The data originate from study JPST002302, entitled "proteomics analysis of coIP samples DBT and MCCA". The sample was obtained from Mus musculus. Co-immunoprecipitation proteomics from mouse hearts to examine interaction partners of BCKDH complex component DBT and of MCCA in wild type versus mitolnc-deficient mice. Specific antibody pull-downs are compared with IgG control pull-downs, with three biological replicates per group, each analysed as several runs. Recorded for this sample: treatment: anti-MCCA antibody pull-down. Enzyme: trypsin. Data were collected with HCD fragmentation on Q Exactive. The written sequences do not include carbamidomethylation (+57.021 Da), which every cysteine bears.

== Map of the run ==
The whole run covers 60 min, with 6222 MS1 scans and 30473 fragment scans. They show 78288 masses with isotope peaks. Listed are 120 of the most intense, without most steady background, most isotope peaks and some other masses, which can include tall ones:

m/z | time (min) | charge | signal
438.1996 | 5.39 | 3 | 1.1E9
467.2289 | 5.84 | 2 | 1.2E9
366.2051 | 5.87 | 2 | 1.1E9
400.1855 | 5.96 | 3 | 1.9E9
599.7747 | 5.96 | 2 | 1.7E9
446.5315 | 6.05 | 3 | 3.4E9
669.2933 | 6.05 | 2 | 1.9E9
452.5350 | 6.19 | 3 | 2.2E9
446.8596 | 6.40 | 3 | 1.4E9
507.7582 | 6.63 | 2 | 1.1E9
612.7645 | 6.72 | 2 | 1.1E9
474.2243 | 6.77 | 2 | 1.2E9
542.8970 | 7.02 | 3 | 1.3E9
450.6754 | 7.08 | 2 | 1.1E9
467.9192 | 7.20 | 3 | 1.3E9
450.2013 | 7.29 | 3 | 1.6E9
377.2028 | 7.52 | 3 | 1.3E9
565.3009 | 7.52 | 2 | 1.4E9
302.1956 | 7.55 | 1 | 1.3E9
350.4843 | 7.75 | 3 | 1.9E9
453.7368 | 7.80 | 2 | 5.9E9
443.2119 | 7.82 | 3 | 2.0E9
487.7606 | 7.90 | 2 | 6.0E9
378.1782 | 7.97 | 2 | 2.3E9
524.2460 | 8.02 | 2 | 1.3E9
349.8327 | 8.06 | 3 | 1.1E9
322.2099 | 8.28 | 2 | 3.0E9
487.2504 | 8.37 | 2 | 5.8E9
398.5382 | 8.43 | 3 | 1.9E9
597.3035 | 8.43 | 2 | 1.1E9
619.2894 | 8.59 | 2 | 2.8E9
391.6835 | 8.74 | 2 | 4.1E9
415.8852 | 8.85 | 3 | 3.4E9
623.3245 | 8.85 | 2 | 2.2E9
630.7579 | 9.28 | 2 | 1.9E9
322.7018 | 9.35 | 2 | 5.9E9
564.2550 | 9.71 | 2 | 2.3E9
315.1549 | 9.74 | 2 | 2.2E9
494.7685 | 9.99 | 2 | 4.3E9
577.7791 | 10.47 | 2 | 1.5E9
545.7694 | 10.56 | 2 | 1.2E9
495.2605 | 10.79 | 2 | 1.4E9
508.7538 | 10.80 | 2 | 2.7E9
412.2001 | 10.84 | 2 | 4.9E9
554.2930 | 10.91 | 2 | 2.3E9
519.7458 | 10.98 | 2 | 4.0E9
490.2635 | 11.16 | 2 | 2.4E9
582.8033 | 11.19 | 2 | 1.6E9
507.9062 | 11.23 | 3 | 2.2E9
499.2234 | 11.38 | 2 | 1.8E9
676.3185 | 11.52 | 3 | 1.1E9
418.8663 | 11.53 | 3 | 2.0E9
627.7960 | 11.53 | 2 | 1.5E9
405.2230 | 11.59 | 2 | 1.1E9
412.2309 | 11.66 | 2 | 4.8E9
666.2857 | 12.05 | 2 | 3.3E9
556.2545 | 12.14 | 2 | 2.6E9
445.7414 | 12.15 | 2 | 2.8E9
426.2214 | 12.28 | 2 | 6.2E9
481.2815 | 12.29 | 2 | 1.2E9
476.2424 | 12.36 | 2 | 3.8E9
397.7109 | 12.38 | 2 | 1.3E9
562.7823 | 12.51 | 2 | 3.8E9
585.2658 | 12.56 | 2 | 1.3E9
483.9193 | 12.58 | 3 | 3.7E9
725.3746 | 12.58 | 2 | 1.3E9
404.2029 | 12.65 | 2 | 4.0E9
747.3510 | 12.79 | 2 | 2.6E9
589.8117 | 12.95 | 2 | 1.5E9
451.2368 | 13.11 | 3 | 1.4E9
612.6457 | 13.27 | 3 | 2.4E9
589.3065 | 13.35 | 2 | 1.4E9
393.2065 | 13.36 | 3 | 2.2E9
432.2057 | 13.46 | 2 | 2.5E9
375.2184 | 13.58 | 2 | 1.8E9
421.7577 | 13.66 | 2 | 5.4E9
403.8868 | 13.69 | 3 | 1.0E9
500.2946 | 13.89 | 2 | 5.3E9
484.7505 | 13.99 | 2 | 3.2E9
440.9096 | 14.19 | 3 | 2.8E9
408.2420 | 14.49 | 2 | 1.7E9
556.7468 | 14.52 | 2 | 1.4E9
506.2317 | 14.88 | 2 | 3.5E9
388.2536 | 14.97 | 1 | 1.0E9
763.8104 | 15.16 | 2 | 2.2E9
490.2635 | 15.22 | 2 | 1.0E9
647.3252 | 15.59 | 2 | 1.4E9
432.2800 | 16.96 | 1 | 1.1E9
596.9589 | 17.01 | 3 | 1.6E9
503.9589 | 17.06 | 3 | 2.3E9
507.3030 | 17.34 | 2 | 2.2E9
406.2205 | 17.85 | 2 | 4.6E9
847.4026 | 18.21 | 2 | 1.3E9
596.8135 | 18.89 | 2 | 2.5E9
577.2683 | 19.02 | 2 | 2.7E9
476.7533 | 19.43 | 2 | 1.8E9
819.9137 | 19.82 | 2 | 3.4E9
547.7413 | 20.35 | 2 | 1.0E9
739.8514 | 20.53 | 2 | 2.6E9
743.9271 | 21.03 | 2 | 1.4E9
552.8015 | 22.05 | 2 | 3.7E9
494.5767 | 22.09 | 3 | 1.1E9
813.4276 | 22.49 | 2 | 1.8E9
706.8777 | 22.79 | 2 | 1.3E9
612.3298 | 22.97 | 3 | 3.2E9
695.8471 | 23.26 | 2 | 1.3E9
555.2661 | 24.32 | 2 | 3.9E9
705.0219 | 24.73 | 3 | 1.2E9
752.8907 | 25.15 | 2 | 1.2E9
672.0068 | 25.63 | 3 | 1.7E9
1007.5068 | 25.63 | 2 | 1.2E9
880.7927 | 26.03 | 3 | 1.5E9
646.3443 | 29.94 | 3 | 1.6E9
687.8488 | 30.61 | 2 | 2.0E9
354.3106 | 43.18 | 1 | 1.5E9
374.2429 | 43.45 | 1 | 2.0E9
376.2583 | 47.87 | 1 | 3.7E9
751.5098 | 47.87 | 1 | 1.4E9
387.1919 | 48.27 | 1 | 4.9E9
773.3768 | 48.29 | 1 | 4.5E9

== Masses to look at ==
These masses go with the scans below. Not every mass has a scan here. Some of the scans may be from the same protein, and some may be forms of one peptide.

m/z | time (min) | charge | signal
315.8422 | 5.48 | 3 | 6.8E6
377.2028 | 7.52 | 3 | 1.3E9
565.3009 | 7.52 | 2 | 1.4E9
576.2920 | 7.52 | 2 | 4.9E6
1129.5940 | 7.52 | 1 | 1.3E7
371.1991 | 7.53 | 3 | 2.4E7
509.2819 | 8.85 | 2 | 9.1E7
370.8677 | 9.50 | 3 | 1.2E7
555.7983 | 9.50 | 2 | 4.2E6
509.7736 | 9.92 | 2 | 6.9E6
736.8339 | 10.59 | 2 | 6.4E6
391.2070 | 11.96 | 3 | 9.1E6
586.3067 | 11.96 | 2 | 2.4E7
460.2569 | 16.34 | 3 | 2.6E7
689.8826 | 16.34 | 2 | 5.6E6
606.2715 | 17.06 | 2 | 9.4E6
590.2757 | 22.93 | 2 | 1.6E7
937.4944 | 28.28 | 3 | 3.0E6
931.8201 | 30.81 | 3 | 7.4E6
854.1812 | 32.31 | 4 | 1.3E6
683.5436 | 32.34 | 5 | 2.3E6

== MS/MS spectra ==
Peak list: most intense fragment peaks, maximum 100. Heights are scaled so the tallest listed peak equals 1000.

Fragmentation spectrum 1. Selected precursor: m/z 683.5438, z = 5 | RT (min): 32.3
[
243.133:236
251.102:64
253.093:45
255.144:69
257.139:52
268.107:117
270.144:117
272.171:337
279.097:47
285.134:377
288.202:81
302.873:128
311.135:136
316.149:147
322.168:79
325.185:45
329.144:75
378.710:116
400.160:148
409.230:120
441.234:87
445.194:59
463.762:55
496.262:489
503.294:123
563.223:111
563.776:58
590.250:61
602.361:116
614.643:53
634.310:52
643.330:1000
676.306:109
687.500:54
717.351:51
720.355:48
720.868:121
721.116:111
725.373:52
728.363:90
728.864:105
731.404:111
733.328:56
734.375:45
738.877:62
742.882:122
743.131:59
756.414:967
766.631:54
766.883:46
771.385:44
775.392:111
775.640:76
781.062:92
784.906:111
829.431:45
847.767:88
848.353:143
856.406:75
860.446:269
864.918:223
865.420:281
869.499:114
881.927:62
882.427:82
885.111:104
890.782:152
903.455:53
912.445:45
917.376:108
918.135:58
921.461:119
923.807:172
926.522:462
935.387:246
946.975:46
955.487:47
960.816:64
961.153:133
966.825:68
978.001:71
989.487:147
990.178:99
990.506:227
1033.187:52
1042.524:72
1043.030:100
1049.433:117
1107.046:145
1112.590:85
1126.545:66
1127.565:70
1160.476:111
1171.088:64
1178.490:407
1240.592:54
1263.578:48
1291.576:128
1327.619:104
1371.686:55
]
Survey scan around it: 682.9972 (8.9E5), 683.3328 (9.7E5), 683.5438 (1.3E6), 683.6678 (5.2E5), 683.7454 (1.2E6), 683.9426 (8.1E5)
Proposed sequence: SDLEAQVESLKEELICLKSNHEEEVNTLR isolated at M+1 (high, 98%)
Identified fragments: 865.420 = y14^2+ isotope, 860.446 = y7, 990.506 = y25^3+ isotope, 864.918 = y14^2+, 923.807 = y23^3+, 890.782 = y22^3+, 989.487 = y8, 316.149 = b3, 1107.046 = y18^2+, 311.135 = EAQ-H2O internal, 503.294 = y4, 921.461 = y15^2+, 602.361 = y5, 784.906 = y13^2+, 731.404 = y6, 728.864 = y12^2+ isotope, 1327.619 = y11, 1043.030 = y17^2+ isotope, 990.178 = y25^3+, 781.062 = y19^3+, 728.363 = y12^2+, 847.767 = y21^3+, 288.202 = y2, 856.406 = y14-NH3^2+, 329.144 = EAQ internal, 1042.524 = y17^2+, 978.001 = y16^2+, 1126.545 = y9, 1171.088 = y19^2+, 445.194 = b4, 563.776 = y9^2+, 1240.592 = y10, 614.643 = y15^3+, 1033.187 = y26^3+

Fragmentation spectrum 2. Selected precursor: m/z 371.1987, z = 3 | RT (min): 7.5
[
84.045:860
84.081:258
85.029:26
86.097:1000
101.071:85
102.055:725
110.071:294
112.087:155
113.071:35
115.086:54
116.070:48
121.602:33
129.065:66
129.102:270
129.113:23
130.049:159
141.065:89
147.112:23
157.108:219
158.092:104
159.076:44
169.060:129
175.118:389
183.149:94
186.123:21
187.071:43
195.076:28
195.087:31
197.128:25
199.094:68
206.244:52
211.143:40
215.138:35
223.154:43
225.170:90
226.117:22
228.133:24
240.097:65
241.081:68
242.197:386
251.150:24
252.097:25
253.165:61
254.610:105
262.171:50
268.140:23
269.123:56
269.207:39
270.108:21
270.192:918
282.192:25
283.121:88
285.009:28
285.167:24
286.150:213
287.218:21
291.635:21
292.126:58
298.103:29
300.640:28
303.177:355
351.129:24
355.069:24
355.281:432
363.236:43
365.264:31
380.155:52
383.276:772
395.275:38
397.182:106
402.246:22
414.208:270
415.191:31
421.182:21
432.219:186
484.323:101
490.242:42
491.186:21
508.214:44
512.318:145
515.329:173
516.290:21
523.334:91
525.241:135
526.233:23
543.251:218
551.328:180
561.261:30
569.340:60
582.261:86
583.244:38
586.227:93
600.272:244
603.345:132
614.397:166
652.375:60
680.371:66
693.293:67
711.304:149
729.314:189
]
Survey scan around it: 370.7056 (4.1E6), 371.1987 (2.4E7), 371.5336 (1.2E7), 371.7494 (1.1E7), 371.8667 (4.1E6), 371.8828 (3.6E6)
Proposed sequence: RLLEGE[-18.0106]EQR (fairly high, 85%)
Identified fragments: 86.097 = immonium L/I, 270.192 = b2, 84.045 = immonium E-H2O, 383.276 = b3, 102.055 = immonium E, 355.281 = a3, 175.118 = y1, 242.197 = a2, 303.177 = y2, 414.208 = y3-H2O, 600.272 = y5, 157.108 = y1-H2O, 543.251 = y4, 286.150 = y2-NH3, 729.314 = y6, 432.219 = y3, 551.328 = b5-H2O, 112.087 = immonium R-NH3, 711.304 = y6-H2O, 512.318 = b4, 525.241 = y4-H2O, 169.060 = GE[-18.0106] internal, 158.092 = y1-NH3, 484.323 = a4, 141.065 = GE[-18.0106]-CO internal, 582.261 = y5-H2O, 101.071 = immonium Q, 241.081 = E[-18.0106]E internal, 680.371 = b6, 253.165 = b2-NH3, 652.375 = a6, 569.340 = b5, 292.126 = y5-NH3^2+, 159.076 = EG-CO internal, 187.071 = EG internal, 583.244 = y5-NH3, 415.191 = y3-NH3, 365.264 = b3-H2O, 298.103 = EGE[-18.0106] internal, 300.640 = y5^2+, 285.167 = y2-H2O, 129.113 = a1, 291.635 = y5-H2O^2+

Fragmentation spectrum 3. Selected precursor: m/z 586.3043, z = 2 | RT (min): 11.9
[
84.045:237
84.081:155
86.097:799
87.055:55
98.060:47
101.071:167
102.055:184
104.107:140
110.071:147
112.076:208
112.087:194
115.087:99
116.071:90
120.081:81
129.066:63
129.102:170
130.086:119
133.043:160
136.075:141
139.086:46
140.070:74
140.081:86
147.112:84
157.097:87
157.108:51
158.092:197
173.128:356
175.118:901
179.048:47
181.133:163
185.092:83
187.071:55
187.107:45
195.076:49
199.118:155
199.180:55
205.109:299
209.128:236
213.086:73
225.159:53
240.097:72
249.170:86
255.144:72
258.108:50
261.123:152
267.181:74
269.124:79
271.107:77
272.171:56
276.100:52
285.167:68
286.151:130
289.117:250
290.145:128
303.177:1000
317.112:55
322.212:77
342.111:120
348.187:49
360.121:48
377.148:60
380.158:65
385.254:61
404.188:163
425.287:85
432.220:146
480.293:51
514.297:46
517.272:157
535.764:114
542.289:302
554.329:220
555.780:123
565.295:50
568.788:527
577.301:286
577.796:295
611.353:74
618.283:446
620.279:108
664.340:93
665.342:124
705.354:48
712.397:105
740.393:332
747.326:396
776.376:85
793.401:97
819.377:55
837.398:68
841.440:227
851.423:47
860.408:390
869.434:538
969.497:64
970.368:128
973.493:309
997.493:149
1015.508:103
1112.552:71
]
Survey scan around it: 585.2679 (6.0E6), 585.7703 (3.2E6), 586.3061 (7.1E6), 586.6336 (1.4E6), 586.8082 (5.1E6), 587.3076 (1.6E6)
Relative to scan 2, the neutral mass is about 60.02 Da heavier. Shared peaks include that scan's y1, y2 and y3. Moved by the same mass: that scan's b6 to 740.393.
Proposed sequence: [+42.0106]-RLLEGEEQR (fairly high, 90%)
Identified fragments: 303.177 = y2, 175.118 = y1, 86.097 = immonium L/I, 869.434 = b7, 618.283 = y5, 747.326 = y6, 860.408 = y7, 740.393 = b6, 973.493 = y8, 577.796 = prec-NH3^2+, 577.301 = prec-H2O^2+, 84.045 = immonium E-H2O, 841.440 = a7, 554.329 = b4, 158.092 = y1-NH3, 112.087 = immonium R-NH3, 102.055 = immonium E, 101.071 = immonium Q, 199.118 = b1, 997.493 = b8, 432.220 = y3, 286.151 = y2-NH3, 712.397 = a6, 425.287 = b3, 611.353 = b5, 240.097 = EQ-H2O internal, 285.167 = y2-H2O, 969.497 = a8, 187.071 = EG internal, 157.108 = y1-H2O, 258.108 = EQ internal, 851.423 = b7-H2O

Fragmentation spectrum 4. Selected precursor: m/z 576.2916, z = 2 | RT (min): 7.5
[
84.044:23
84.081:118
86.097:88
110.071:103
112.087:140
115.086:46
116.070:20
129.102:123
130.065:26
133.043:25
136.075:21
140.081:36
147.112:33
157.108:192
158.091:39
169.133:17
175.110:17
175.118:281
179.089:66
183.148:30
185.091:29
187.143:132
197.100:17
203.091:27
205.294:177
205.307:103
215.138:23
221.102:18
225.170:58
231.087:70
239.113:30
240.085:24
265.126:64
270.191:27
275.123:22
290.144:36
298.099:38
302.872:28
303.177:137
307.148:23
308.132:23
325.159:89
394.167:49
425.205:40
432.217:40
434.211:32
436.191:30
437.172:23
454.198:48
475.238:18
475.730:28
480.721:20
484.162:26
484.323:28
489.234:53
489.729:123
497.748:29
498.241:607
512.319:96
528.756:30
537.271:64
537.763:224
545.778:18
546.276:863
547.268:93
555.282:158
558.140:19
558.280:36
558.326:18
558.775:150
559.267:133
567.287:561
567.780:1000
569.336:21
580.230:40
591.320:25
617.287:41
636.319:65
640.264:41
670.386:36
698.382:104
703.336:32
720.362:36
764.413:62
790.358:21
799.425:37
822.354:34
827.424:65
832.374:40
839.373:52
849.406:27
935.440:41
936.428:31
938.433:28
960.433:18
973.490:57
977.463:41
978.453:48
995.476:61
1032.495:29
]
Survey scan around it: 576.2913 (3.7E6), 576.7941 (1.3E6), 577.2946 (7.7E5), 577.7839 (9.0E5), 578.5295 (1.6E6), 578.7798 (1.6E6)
Relative to scan 3, this peptide measures about 20.03 Da lighter. The peaks in common include scan 3's y1 and y2. Shifted by that mass: scan 3's b7 to 849.406, b8 to 977.463.
Proposed sequence: RLLEGEEQR with a sodium ion in place of a proton (+21.982 Da); the site is not settled (fairly high, 90%)
Identified fragments: 567.780 = prec-NH3^2+, 498.241 = y8^2+, 567.287 = prec-H2O^2+, 175.118 = y1, 157.108 = y1-H2O, 112.087 = immonium R-NH3, 303.177 = y2, 489.729 = y8-NH3^2+, 698.382 = b6, 512.319 = b4, 86.097 = immonium L/I, 995.476 = y8, 489.234 = b8^2+, 454.198 = y3, 978.453 = y8-NH3, 977.463 = b8, 640.264 = y5, 832.374 = b7-NH3, 425.205 = b7^2+, 158.091 = y1-NH3, 670.386 = a6, 436.191 = y3-H2O, 484.323 = a4, 270.191 = b2, 849.406 = b7, 437.172 = y3-NH3, 84.044 = immonium E-H2O, 569.336 = b5, 480.721 = b8-NH3^2+, 960.433 = b8-NH3

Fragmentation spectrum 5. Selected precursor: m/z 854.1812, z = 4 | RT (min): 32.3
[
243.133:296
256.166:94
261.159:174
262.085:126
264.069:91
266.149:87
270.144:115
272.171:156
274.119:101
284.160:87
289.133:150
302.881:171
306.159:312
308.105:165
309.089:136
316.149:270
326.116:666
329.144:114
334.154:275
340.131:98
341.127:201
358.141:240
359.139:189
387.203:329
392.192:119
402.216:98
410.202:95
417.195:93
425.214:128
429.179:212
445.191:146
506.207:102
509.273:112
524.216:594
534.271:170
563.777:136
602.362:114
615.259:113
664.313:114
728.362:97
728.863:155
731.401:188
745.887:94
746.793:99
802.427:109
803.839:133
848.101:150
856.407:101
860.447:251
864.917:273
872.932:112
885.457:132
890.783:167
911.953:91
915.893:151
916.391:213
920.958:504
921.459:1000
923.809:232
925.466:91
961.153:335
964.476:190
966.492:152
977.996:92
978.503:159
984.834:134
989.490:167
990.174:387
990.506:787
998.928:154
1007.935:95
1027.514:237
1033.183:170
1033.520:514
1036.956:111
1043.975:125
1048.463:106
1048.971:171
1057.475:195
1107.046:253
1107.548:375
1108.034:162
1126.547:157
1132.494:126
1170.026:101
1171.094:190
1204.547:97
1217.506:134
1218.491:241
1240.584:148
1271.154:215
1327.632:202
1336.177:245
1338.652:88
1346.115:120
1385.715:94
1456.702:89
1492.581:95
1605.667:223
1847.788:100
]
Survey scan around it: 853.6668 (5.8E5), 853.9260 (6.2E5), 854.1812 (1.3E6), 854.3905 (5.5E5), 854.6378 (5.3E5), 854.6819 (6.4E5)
Proposed sequence: SDLEAQVESLKEELICLKSNHEEEVNTLR isolated at M+1 (high, 98%)
Identified fragments: 921.459 = y15^2+, 990.506 = y25^3+ isotope, 1033.520 = y17-H2O^2+, 990.174 = y25^3+, 1107.548 = y18^2+ isotope, 387.203 = LIC internal, 864.917 = y14^2+, 316.149 = b3, 1107.046 = y18^2+, 860.447 = y7, 923.809 = y23^3+, 1271.154 = y21^2+, 1327.632 = y11, 1171.094 = y19^2+, 731.401 = y6, 1033.183 = y26^3+, 890.783 = y22^3+, 989.490 = y8, 978.503 = y16^2+ isotope, 1126.547 = y9, 728.863 = y12^2+ isotope, 966.492 = y24^3+, 1240.584 = y10, 445.191 = b4, 563.777 = y9^2+, 602.362 = y5, 664.313 = y11^2+, 329.144 = EAQ internal, 856.407 = y14-NH3^2+, 402.216 = CLK internal, 728.362 = y12^2+, 417.195 = a4, 977.996 = y16^2+

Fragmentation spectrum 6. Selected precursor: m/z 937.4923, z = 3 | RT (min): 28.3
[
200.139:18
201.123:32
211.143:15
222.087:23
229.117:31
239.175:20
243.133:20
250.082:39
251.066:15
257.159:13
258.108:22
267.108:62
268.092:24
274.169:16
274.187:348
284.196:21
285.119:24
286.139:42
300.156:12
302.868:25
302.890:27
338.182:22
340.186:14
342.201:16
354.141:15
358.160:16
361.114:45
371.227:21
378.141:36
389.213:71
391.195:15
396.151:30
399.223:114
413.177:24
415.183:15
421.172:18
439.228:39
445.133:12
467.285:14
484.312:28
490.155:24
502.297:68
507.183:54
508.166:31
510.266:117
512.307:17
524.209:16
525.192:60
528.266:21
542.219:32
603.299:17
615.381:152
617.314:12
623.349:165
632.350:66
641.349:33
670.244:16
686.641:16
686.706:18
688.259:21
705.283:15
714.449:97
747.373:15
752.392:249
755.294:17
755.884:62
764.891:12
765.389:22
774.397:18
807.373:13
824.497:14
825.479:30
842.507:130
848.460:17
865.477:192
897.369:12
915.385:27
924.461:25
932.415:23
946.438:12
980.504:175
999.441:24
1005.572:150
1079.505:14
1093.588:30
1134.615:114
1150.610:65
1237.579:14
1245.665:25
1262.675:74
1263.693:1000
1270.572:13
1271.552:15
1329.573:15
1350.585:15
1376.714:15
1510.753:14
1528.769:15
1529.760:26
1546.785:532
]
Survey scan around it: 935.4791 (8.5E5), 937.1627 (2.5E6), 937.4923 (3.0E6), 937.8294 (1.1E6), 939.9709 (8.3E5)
Proposed sequence: MLREHQELMSM[+15.9949]KLALDIEIATYR isolated at M+3 (low, 60%); alternatively MLREHQELM[+15.9949]SMKLALDIEIATYR isolated at M+3 (very low, 15%); alternatively M[+15.9949]LREHQELMSMKLALDIEIATYR isolated at M+3 (very low, 15%)
Identified fragments for the first candidate: 752.392 = y6, 865.477 = y7, 980.504 = y8, 623.349 = y5, 510.266 = y4, 439.228 = y3, 201.123 = b3^2+, 1093.588 = y9, 338.182 = y2, 1237.579 = b10-H2O

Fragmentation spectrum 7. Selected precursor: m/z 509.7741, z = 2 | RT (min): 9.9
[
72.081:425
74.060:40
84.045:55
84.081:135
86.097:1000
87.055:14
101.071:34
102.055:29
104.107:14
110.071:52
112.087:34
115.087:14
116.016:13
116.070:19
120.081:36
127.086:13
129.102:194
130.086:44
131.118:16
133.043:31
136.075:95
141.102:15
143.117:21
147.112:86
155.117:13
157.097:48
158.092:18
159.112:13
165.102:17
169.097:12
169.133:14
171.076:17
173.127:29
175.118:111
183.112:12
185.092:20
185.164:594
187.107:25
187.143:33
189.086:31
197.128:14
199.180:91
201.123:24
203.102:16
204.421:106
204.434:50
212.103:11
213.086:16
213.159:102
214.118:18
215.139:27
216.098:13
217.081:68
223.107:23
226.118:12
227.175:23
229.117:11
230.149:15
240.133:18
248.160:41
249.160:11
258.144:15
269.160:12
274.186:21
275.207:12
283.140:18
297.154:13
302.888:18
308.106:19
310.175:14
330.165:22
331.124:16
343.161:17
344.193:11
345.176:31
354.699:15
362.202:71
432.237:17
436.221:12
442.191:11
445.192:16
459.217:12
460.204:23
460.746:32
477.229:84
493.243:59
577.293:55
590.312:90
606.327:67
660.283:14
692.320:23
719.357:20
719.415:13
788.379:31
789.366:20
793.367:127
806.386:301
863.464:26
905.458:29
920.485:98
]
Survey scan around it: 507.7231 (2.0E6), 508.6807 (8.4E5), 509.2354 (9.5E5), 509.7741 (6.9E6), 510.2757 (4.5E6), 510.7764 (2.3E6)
Proposed sequence: LVSQ[+0.9840]IDNTK (high, 99%)
Identified fragments: 86.097 = immonium L/I, 185.164 = a2, 72.081 = immonium V, 806.386 = y7, 129.102 = y1-H2O, 84.081 = immonium K-NH3, 213.159 = b2, 590.312 = y5, 147.112 = y1, 477.229 = y4, 362.202 = y3, 217.081 = SQ[+0.9840] internal, 130.086 = y1-NH3, 248.160 = y2, 74.060 = immonium T, 345.176 = y3-NH3, 788.379 = y7-H2O, 189.086 = SQ[+0.9840]-CO internal, 905.458 = y8, 187.107 = VS internal, 201.123 = ID-CO internal, 460.204 = y4-NH3, 330.165 = SQ[+0.9840]I internal, 719.357 = y6, 789.366 = y7-NH3, 343.161 = IDN internal, 331.124 = DNT internal, 445.192 = SQ[+0.9840]ID internal, 230.149 = y2-H2O, 87.055 = immonium N, 216.098 = NT internal, 159.112 = VS-CO internal, 169.097 = VS-H2O internal, 459.217 = y4-H2O, 344.193 = y3-H2O, 229.117 = ID internal

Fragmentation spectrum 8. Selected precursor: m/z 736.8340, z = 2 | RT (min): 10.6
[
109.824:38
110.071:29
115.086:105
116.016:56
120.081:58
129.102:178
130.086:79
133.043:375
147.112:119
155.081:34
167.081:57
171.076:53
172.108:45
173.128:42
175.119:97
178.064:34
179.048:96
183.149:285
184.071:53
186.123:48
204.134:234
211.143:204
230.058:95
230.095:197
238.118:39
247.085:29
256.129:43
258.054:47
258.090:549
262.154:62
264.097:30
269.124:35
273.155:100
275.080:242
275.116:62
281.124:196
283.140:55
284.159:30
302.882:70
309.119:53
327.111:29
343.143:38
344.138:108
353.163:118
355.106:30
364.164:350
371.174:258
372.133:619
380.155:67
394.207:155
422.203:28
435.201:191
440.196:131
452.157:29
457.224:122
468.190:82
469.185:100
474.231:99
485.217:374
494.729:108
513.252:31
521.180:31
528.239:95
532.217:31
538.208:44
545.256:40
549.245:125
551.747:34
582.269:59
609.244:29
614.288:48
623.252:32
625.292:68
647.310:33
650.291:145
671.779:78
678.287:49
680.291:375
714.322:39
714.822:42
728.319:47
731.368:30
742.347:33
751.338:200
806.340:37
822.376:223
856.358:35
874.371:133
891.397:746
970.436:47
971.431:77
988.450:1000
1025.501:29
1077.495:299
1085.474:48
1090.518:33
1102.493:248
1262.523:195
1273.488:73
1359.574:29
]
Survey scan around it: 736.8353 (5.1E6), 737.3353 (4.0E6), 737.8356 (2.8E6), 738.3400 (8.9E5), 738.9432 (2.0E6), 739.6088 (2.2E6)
Proposed sequence: LPCNPCATKWEP (high, 99%)
Identified fragments: 988.450 = y8, 891.397 = y7, 372.133 = PCN internal, 680.291 = y11^2+, 133.043 = immonium C(cam), 485.217 = b4, 183.149 = a2, 371.174 = b3, 1102.493 = y9, 211.143 = b2, 1262.523 = y10, 874.371 = y7-NH3, 457.224 = a4, 353.163 = b3-H2O, 494.729 = y8^2+, 469.185 = PCNP internal, 468.190 = b4-NH3, 671.779 = y11-NH3^2+, 971.431 = y8-NH3, 582.269 = b5, 1085.474 = y9-NH3, 728.319 = prec-NH3^2+, 970.436 = y8-H2O, 551.747 = y9^2+, 623.252 = y10-NH3^2+, 731.368 = y6, 1359.574 = y11

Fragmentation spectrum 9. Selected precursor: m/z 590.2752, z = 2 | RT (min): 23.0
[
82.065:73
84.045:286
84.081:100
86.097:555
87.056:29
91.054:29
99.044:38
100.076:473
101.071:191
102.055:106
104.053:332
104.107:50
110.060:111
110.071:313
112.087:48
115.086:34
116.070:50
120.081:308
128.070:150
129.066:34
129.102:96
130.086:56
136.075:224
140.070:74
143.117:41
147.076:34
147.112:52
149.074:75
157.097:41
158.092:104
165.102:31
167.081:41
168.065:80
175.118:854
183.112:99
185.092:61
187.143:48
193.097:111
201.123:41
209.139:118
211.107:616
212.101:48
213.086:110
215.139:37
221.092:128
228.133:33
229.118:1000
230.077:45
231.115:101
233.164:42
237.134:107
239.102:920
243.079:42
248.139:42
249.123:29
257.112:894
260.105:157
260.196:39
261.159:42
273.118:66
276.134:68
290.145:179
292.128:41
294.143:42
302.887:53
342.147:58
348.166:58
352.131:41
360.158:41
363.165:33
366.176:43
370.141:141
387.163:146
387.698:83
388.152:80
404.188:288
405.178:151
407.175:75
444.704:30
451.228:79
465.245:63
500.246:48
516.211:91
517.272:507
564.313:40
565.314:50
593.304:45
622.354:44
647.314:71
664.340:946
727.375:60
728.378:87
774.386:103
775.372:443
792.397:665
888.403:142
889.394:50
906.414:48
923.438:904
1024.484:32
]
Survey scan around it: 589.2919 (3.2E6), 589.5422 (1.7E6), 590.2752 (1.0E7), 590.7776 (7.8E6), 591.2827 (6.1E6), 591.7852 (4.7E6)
Proposed sequence: [+26.0157]-ETMQFLNDR (fairly high, 90%)
Identified fragments: 229.118 = a2, 664.340 = y5, 239.102 = b2-H2O, 923.438 = y7, 257.112 = b2, 175.118 = y1, 792.397 = y6, 86.097 = immonium L/I, 517.272 = y4, 775.372 = y6-NH3, 104.053 = immonium M, 120.081 = immonium F, 404.188 = y3, 84.045 = immonium E-H2O, 101.071 = immonium Q, 290.145 = y2, 260.105 = MQ internal, 128.070 = a1, 387.163 = y3-NH3, 370.141 = b3-H2O, 102.055 = immonium E, 158.092 = y1-NH3, 774.386 = y6-H2O, 516.211 = b4, 387.698 = y6-H2O^2+, 388.152 = b3, 407.175 = MQF internal, 647.314 = y5-NH3, 276.134 = QF internal, 273.118 = y2-NH3, 500.246 = y4-NH3, 112.087 = immonium R-NH3, 906.414 = y7-NH3, 230.077 = ND internal, 261.159 = FL internal, 248.139 = QF-CO internal, 233.164 = FL-CO internal, 360.158 = a3, 228.133 = LN internal, 1024.484 = y8, 87.056 = immonium N

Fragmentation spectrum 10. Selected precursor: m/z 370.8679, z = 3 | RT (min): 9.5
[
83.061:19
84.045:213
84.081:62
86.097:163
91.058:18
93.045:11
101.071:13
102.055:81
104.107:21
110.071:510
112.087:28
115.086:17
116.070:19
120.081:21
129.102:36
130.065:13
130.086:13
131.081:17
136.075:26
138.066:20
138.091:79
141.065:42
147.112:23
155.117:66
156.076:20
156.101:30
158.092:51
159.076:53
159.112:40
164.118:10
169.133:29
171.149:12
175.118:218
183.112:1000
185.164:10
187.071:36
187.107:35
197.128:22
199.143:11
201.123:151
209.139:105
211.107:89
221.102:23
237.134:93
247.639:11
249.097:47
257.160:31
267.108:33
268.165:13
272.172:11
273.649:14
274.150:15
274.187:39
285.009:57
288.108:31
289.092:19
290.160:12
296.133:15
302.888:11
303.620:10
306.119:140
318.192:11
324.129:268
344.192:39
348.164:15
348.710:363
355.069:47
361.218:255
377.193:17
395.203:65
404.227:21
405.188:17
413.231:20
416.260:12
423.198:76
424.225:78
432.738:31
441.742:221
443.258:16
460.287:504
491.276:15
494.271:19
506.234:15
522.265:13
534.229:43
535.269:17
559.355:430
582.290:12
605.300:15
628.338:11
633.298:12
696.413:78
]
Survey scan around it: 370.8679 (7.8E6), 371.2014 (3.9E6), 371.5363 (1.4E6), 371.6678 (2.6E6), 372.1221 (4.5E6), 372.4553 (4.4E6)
Proposed sequence: EVGEHVVSVR (high, 99%)
Identified fragments: 110.071 = immonium H, 460.287 = y4, 559.355 = y5, 348.710 = y6^2+, 324.129 = GEH internal, 361.218 = y3, 441.742 = y8^2+, 175.118 = y1, 84.045 = immonium E-H2O, 201.123 = a2, 306.119 = GEH-H2O internal, 209.139 = HV-CO internal, 237.134 = HV internal, 211.107 = b2-H2O, 102.055 = a1, 696.413 = y6, 423.198 = VGEH internal, 159.076 = GE-CO internal, 158.092 = y1-NH3, 249.097 = EH-H2O internal, 534.229 = b5-H2O, 159.112 = VS-CO internal, 274.187 = y2, 344.192 = y3-NH3, 187.071 = GE internal, 187.107 = VS internal, 267.108 = EH internal, 257.160 = y2-NH3, 432.738 = y8-H2O^2+, 112.087 = immonium R-NH3, 404.227 = y7-H2O^2+, 413.231 = y7^2+, 443.258 = y4-NH3, 491.276 = y9^2+, 633.298 = b6-H2O, 171.149 = VV-CO internal, 199.143 = VV internal

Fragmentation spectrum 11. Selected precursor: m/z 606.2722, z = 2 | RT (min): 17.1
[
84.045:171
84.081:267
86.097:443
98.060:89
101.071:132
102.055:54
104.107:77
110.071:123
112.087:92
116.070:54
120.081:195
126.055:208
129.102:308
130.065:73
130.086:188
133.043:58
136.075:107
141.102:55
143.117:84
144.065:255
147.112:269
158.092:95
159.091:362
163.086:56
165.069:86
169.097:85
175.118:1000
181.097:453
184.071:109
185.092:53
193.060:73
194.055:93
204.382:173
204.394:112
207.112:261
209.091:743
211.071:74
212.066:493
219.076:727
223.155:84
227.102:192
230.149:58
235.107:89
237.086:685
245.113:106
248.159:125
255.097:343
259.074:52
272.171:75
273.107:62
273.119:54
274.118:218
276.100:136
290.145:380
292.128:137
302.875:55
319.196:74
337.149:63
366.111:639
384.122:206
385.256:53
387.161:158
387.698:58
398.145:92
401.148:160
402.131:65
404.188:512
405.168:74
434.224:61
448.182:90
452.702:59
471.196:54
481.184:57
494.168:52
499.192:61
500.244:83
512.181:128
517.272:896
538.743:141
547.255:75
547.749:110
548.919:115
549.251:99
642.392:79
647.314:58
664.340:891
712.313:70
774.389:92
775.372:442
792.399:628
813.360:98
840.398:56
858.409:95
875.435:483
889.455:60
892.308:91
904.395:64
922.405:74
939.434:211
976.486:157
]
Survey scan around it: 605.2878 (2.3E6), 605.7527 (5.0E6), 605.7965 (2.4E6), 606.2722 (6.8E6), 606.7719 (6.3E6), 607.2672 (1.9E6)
Against scan 9, this peptide measures about 31.99 Da heavier. Shared peaks include that scan's y1, y2, y3, y4, y5 and y6.
Proposed sequence: [+42.0106]-ETM[+15.9949]QFLNDR (fairly high, 85%)
Identified fragments: 175.118 = y1, 517.272 = y4, 664.340 = y5, 792.399 = y6, 404.188 = y3, 875.435 = y7-CH4SO, 86.097 = immonium L/I, 775.372 = y6-NH3, 290.145 = y2, 255.097 = b2-H2O, 144.065 = a1, 939.434 = y7, 120.081 = immonium F, 84.045 = immonium E-H2O, 387.161 = y3-NH3, 976.486 = y8-CH4SO, 101.071 = immonium Q, 245.113 = a2, 158.092 = y1-NH3, 112.087 = immonium R-NH3, 774.389 = y6-H2O, 500.244 = y4-NH3, 402.131 = b3-H2O, 273.107 = b2, 387.698 = y6-H2O^2+, 647.314 = y5-NH3, 273.119 = y2-NH3, 102.055 = immonium E

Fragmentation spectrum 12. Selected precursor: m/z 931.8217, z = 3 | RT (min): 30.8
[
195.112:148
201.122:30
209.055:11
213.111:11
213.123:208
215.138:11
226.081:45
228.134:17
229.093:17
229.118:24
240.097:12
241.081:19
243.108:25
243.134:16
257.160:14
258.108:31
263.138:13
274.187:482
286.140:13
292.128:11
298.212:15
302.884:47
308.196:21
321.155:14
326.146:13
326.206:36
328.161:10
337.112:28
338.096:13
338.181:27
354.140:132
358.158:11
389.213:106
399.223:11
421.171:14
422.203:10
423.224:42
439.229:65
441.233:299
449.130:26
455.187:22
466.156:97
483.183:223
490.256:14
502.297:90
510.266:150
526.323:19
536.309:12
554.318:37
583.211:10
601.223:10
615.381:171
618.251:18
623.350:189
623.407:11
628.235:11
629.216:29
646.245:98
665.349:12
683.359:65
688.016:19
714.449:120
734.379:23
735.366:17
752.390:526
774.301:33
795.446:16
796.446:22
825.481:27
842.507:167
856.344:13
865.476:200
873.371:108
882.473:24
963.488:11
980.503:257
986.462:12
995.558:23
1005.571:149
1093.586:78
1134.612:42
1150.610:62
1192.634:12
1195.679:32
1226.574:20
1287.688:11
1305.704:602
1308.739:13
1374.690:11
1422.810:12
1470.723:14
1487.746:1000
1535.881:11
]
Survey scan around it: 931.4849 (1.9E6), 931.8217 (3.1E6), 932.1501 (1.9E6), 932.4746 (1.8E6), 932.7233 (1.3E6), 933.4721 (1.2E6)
Proposed sequence: QNQEYQVLLDVKARLENEIATYR (fairly high, 90%)
Identified fragments: 752.390 = y6, 483.183 = b4-NH3, 623.350 = y5, 510.266 = y4, 354.140 = b3-NH3, 873.371 = b7-NH3, 646.245 = b5-NH3, 439.229 = y3, 226.081 = b2-NH3, 774.301 = b6-NH3, 338.181 = y2, 243.108 = b2, 734.379 = y6-H2O, 735.366 = y6-NH3, 321.155 = y2-NH3, 421.171 = QEY internal, 986.462 = b8-NH3, 422.203 = y3-NH3

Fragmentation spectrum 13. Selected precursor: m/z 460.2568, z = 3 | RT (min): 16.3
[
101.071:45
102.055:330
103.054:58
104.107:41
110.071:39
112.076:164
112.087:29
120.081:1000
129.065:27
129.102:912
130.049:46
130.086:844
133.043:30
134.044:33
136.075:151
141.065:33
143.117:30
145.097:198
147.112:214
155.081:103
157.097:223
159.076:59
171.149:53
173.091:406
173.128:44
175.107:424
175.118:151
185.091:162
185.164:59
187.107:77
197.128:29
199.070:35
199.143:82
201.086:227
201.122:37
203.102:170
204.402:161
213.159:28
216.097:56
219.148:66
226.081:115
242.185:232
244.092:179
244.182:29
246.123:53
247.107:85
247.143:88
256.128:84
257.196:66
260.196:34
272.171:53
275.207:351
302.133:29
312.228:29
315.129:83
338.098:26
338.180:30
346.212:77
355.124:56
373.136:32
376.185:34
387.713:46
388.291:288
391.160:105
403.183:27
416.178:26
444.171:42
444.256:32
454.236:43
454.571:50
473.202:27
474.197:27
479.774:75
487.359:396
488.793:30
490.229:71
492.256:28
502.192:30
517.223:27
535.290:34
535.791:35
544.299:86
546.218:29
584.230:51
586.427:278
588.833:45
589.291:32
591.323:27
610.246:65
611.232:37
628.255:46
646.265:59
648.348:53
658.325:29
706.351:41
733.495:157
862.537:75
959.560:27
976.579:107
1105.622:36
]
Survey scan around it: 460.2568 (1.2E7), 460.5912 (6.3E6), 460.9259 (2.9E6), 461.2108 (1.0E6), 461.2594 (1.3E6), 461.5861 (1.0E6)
Proposed sequence: TTAENEFVVLKK (high, 99%)
Identified fragments: 120.081 = immonium F, 129.102 = y1-H2O, 130.086 = y1-NH3, 175.107 = a2, 173.091 = TA internal, 487.359 = y4, 275.207 = y2, 102.055 = immonium E, 388.291 = y3, 586.427 = y5, 242.185 = LK internal, 201.086 = AE internal, 147.112 = y1, 145.097 = TA-CO internal, 244.092 = EN internal, 203.102 = b2, 185.091 = b2-H2O, 733.495 = y6, 226.081 = EN-H2O internal, 976.579 = y8, 391.160 = NEF internal, 155.081 = TA-H2O internal, 247.143 = FV internal, 256.128 = b3-H2O, 315.129 = AEN internal, 199.143 = VV internal, 346.212 = FVV internal, 862.537 = y7, 490.229 = NEFV internal, 219.148 = FV-CO internal, 257.196 = y2-H2O, 185.164 = VL-CO internal, 646.265 = b6, 355.124 = ENE-H2O internal, 216.097 = EN-CO internal, 171.149 = VV-CO internal, 628.255 = b6-H2O, 588.833 = y10^2+, 444.171 = AENE internal, 1105.622 = y9, 376.185 = EFV internal, 373.136 = ENE internal, 488.793 = y8^2+, 244.182 = y4^2+, 312.228 = VVL internal, 302.133 = TAE internal, 213.159 = VL internal, 517.223 = b5, 403.183 = b4, 959.560 = y8-NH3, 416.178 = TAEN internal

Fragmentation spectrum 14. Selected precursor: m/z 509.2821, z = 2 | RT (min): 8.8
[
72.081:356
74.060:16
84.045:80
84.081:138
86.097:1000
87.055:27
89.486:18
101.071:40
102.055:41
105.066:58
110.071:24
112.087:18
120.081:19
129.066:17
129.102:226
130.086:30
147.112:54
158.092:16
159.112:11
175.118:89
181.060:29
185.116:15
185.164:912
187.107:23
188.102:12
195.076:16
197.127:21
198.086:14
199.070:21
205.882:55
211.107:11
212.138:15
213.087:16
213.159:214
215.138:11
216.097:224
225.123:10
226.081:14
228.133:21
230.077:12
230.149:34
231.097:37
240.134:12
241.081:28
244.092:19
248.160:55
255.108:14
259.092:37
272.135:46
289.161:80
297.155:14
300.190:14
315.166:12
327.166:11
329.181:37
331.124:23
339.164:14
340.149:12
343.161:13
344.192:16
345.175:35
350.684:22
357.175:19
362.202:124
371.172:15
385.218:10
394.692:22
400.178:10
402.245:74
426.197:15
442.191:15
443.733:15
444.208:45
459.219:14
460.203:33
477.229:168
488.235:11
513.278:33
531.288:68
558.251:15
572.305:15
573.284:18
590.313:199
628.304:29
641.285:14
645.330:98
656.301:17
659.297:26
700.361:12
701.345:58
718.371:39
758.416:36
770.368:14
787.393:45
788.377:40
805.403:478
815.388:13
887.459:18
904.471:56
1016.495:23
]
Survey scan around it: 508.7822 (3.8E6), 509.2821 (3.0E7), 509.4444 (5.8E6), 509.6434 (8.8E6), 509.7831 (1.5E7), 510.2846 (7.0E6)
Relative to scan 7, the neutral mass is about 0.98 Da lighter. The peaks in common include that scan's b2, y1, y2, y3, y4 and y5. Moved by the same mass: that scan's y6 to 718.371, y7 to 805.403, y8 to 904.471.
Proposed sequence: LVSQIDNTK (high, 99%)
Identified fragments: 86.097 = immonium L/I, 185.164 = a2, 805.403 = y7, 72.081 = immonium V, 129.102 = y1-H2O, 216.097 = SQ internal, 213.159 = b2, 590.313 = y5, 477.229 = y4, 84.081 = immonium K-NH3, 362.202 = y3, 84.045 = immonium Q-NH3, 701.345 = y6-NH3, 904.471 = y8, 248.160 = y2, 147.112 = y1, 444.208 = SQID internal, 787.393 = y7-H2O, 788.377 = y7-NH3, 101.071 = immonium Q, 718.371 = y6, 329.181 = SQI internal, 345.175 = y3-NH3, 230.149 = y2-H2O, 460.203 = y4-NH3, 130.086 = y1-NH3, 87.055 = immonium N, 331.124 = DNT internal, 187.107 = VS internal, 394.692 = y7-NH3^2+, 350.684 = y6-H2O^2+, 357.175 = QID internal, 573.284 = y5-NH3, 74.060 = immonium T, 344.192 = y3-H2O, 572.305 = y5-H2O, 443.733 = y8-H2O^2+, 297.155 = VSQ-H2O internal, 198.086 = SQ-H2O internal, 300.190 = b3, 459.219 = y4-H2O, 343.161 = IDN internal, 188.102 = SQ-CO internal, 315.166 = VSQ internal, 230.077 = DN internal, 700.361 = y6-H2O, 159.112 = VS-CO internal

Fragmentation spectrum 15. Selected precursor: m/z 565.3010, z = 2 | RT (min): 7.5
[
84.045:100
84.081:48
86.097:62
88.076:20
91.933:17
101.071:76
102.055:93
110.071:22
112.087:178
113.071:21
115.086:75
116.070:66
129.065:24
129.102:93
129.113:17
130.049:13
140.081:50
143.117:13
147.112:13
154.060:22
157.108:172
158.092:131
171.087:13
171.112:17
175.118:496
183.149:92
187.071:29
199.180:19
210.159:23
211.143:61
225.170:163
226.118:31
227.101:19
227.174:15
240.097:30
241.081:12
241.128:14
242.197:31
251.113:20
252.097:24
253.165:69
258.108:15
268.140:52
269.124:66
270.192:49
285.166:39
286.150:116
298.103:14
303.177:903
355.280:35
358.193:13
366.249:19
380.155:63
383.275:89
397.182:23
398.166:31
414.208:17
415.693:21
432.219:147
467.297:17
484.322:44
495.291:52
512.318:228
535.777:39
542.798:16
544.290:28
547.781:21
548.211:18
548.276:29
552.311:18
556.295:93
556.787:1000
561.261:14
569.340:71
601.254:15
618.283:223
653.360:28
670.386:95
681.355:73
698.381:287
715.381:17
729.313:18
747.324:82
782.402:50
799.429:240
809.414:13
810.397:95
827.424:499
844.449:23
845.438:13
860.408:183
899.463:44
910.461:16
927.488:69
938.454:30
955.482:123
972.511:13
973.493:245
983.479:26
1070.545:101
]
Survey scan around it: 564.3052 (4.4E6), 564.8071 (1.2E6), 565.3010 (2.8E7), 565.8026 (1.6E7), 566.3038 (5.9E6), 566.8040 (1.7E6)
Compared with scan 2, this peptide measures about 18.01 Da heavier. The peaks in common include scan 2's b2, b3, b4, b5, y1, y2 and y3. Moved by the same mass: that scan's b6 to 698.381, y4 to 561.261, y5 to 618.283, y6 to 747.324.
Proposed sequence: RLLEGEEQR (high, 99%)
Identified fragments: 556.787 = prec-NH3^2+, 303.177 = y2, 827.424 = b7, 175.118 = y1, 698.381 = b6, 973.493 = y8, 799.429 = a7, 512.318 = b4, 618.283 = y5, 860.408 = y7, 112.087 = immonium R-NH3, 157.108 = y1-H2O, 432.219 = y3, 158.092 = y1-NH3, 955.482 = b8, 286.150 = y2-NH3, 84.045 = immonium E-H2O, 670.386 = a6, 810.397 = b7-NH3, 102.055 = immonium E, 556.295 = prec-H2O^2+, 383.275 = b3, 747.324 = y6, 101.071 = immonium Q, 681.355 = b6-NH3, 569.340 = b5, 253.165 = b2-NH3, 927.488 = a8, 86.097 = immonium L/I, 495.291 = b4-NH3, 270.192 = b2, 484.322 = a4, 285.166 = y2-H2O, 355.280 = a3, 242.197 = a2, 938.454 = b8-NH3, 240.097 = EQ-H2O internal, 187.071 = EG internal, 366.249 = b3-NH3, 199.180 = LL-CO internal, 729.313 = y6-H2O, 552.311 = b5-NH3, 129.113 = a1, 414.208 = y3-H2O, 601.254 = y5-NH3, 258.108 = EQ internal, 227.174 = LL internal, 561.261 = y4, 809.414 = b7-H2O

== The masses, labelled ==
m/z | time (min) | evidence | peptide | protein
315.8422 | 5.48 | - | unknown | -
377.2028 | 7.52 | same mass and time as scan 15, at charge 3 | RLLEGEEQR | -
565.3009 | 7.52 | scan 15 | RLLEGEEQR | -
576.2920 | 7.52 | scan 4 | RLLEGEEQR plus a sodium ion in place of a proton (+21.982 Da), site not determined | -
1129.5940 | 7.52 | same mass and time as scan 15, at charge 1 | RLLEGEEQR | -
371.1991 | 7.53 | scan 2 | RLLEGE[-18.0106]EQR | -
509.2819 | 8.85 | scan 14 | LVSQIDNTK | Krt39 (or a close relative), a contaminant
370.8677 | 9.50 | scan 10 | EVGEHVVSVR | Flnc
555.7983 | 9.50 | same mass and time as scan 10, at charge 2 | EVGEHVVSVR | Flnc
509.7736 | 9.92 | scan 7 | LVSQ[+0.9840]IDNTK | Krt39 (or a close relative), a contaminant
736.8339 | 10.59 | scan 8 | LPCNPCATKWEP | Krt39 (or a close relative), a contaminant
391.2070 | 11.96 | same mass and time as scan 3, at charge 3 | [+42.0106]-RLLEGEEQR | -
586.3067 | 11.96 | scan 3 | [+42.0106]-RLLEGEEQR | -
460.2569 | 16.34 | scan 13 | TTAENEFVVLKK | Krt73 (or a close relative), a contaminant
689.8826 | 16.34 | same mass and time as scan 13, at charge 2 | TTAENEFVVLKK | Krt73 (or a close relative), a contaminant
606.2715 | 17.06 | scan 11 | [+42.0106]-ETM[+15.9949]QFLNDR | -
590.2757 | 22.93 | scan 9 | [+26.0157]-ETMQFLNDR | -
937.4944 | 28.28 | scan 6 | MLREHQELMSM[+15.9949]KLALDIEIATYR isolated at M+3 (site uncertain) | Krt73 (or a close relative), a contaminant
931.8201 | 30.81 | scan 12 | QNQEYQVLLDVKARLENEIATYR | -
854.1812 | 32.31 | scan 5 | SDLEAQVESLKEELICLKSNHEEEVNTLR isolated at M+1 | -
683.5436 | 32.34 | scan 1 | SDLEAQVESLKEELICLKSNHEEEVNTLR isolated at M+1 | -

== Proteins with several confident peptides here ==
- Scans 6 and 13: 2 peptides of Keratin, type II cytoskeletal 73 (Krt73, Q6NXH9), a common contaminant. These scans cover residues 229-240 and 412-434 of its 539 residues.
- Scans 7, 8 and 14: 2 peptides of Keratin, type I cytoskeletal 39 (Krt39, Q6IFX4), a common contaminant. These scans cover residues 162-170 and 402-413 of its 482 residues.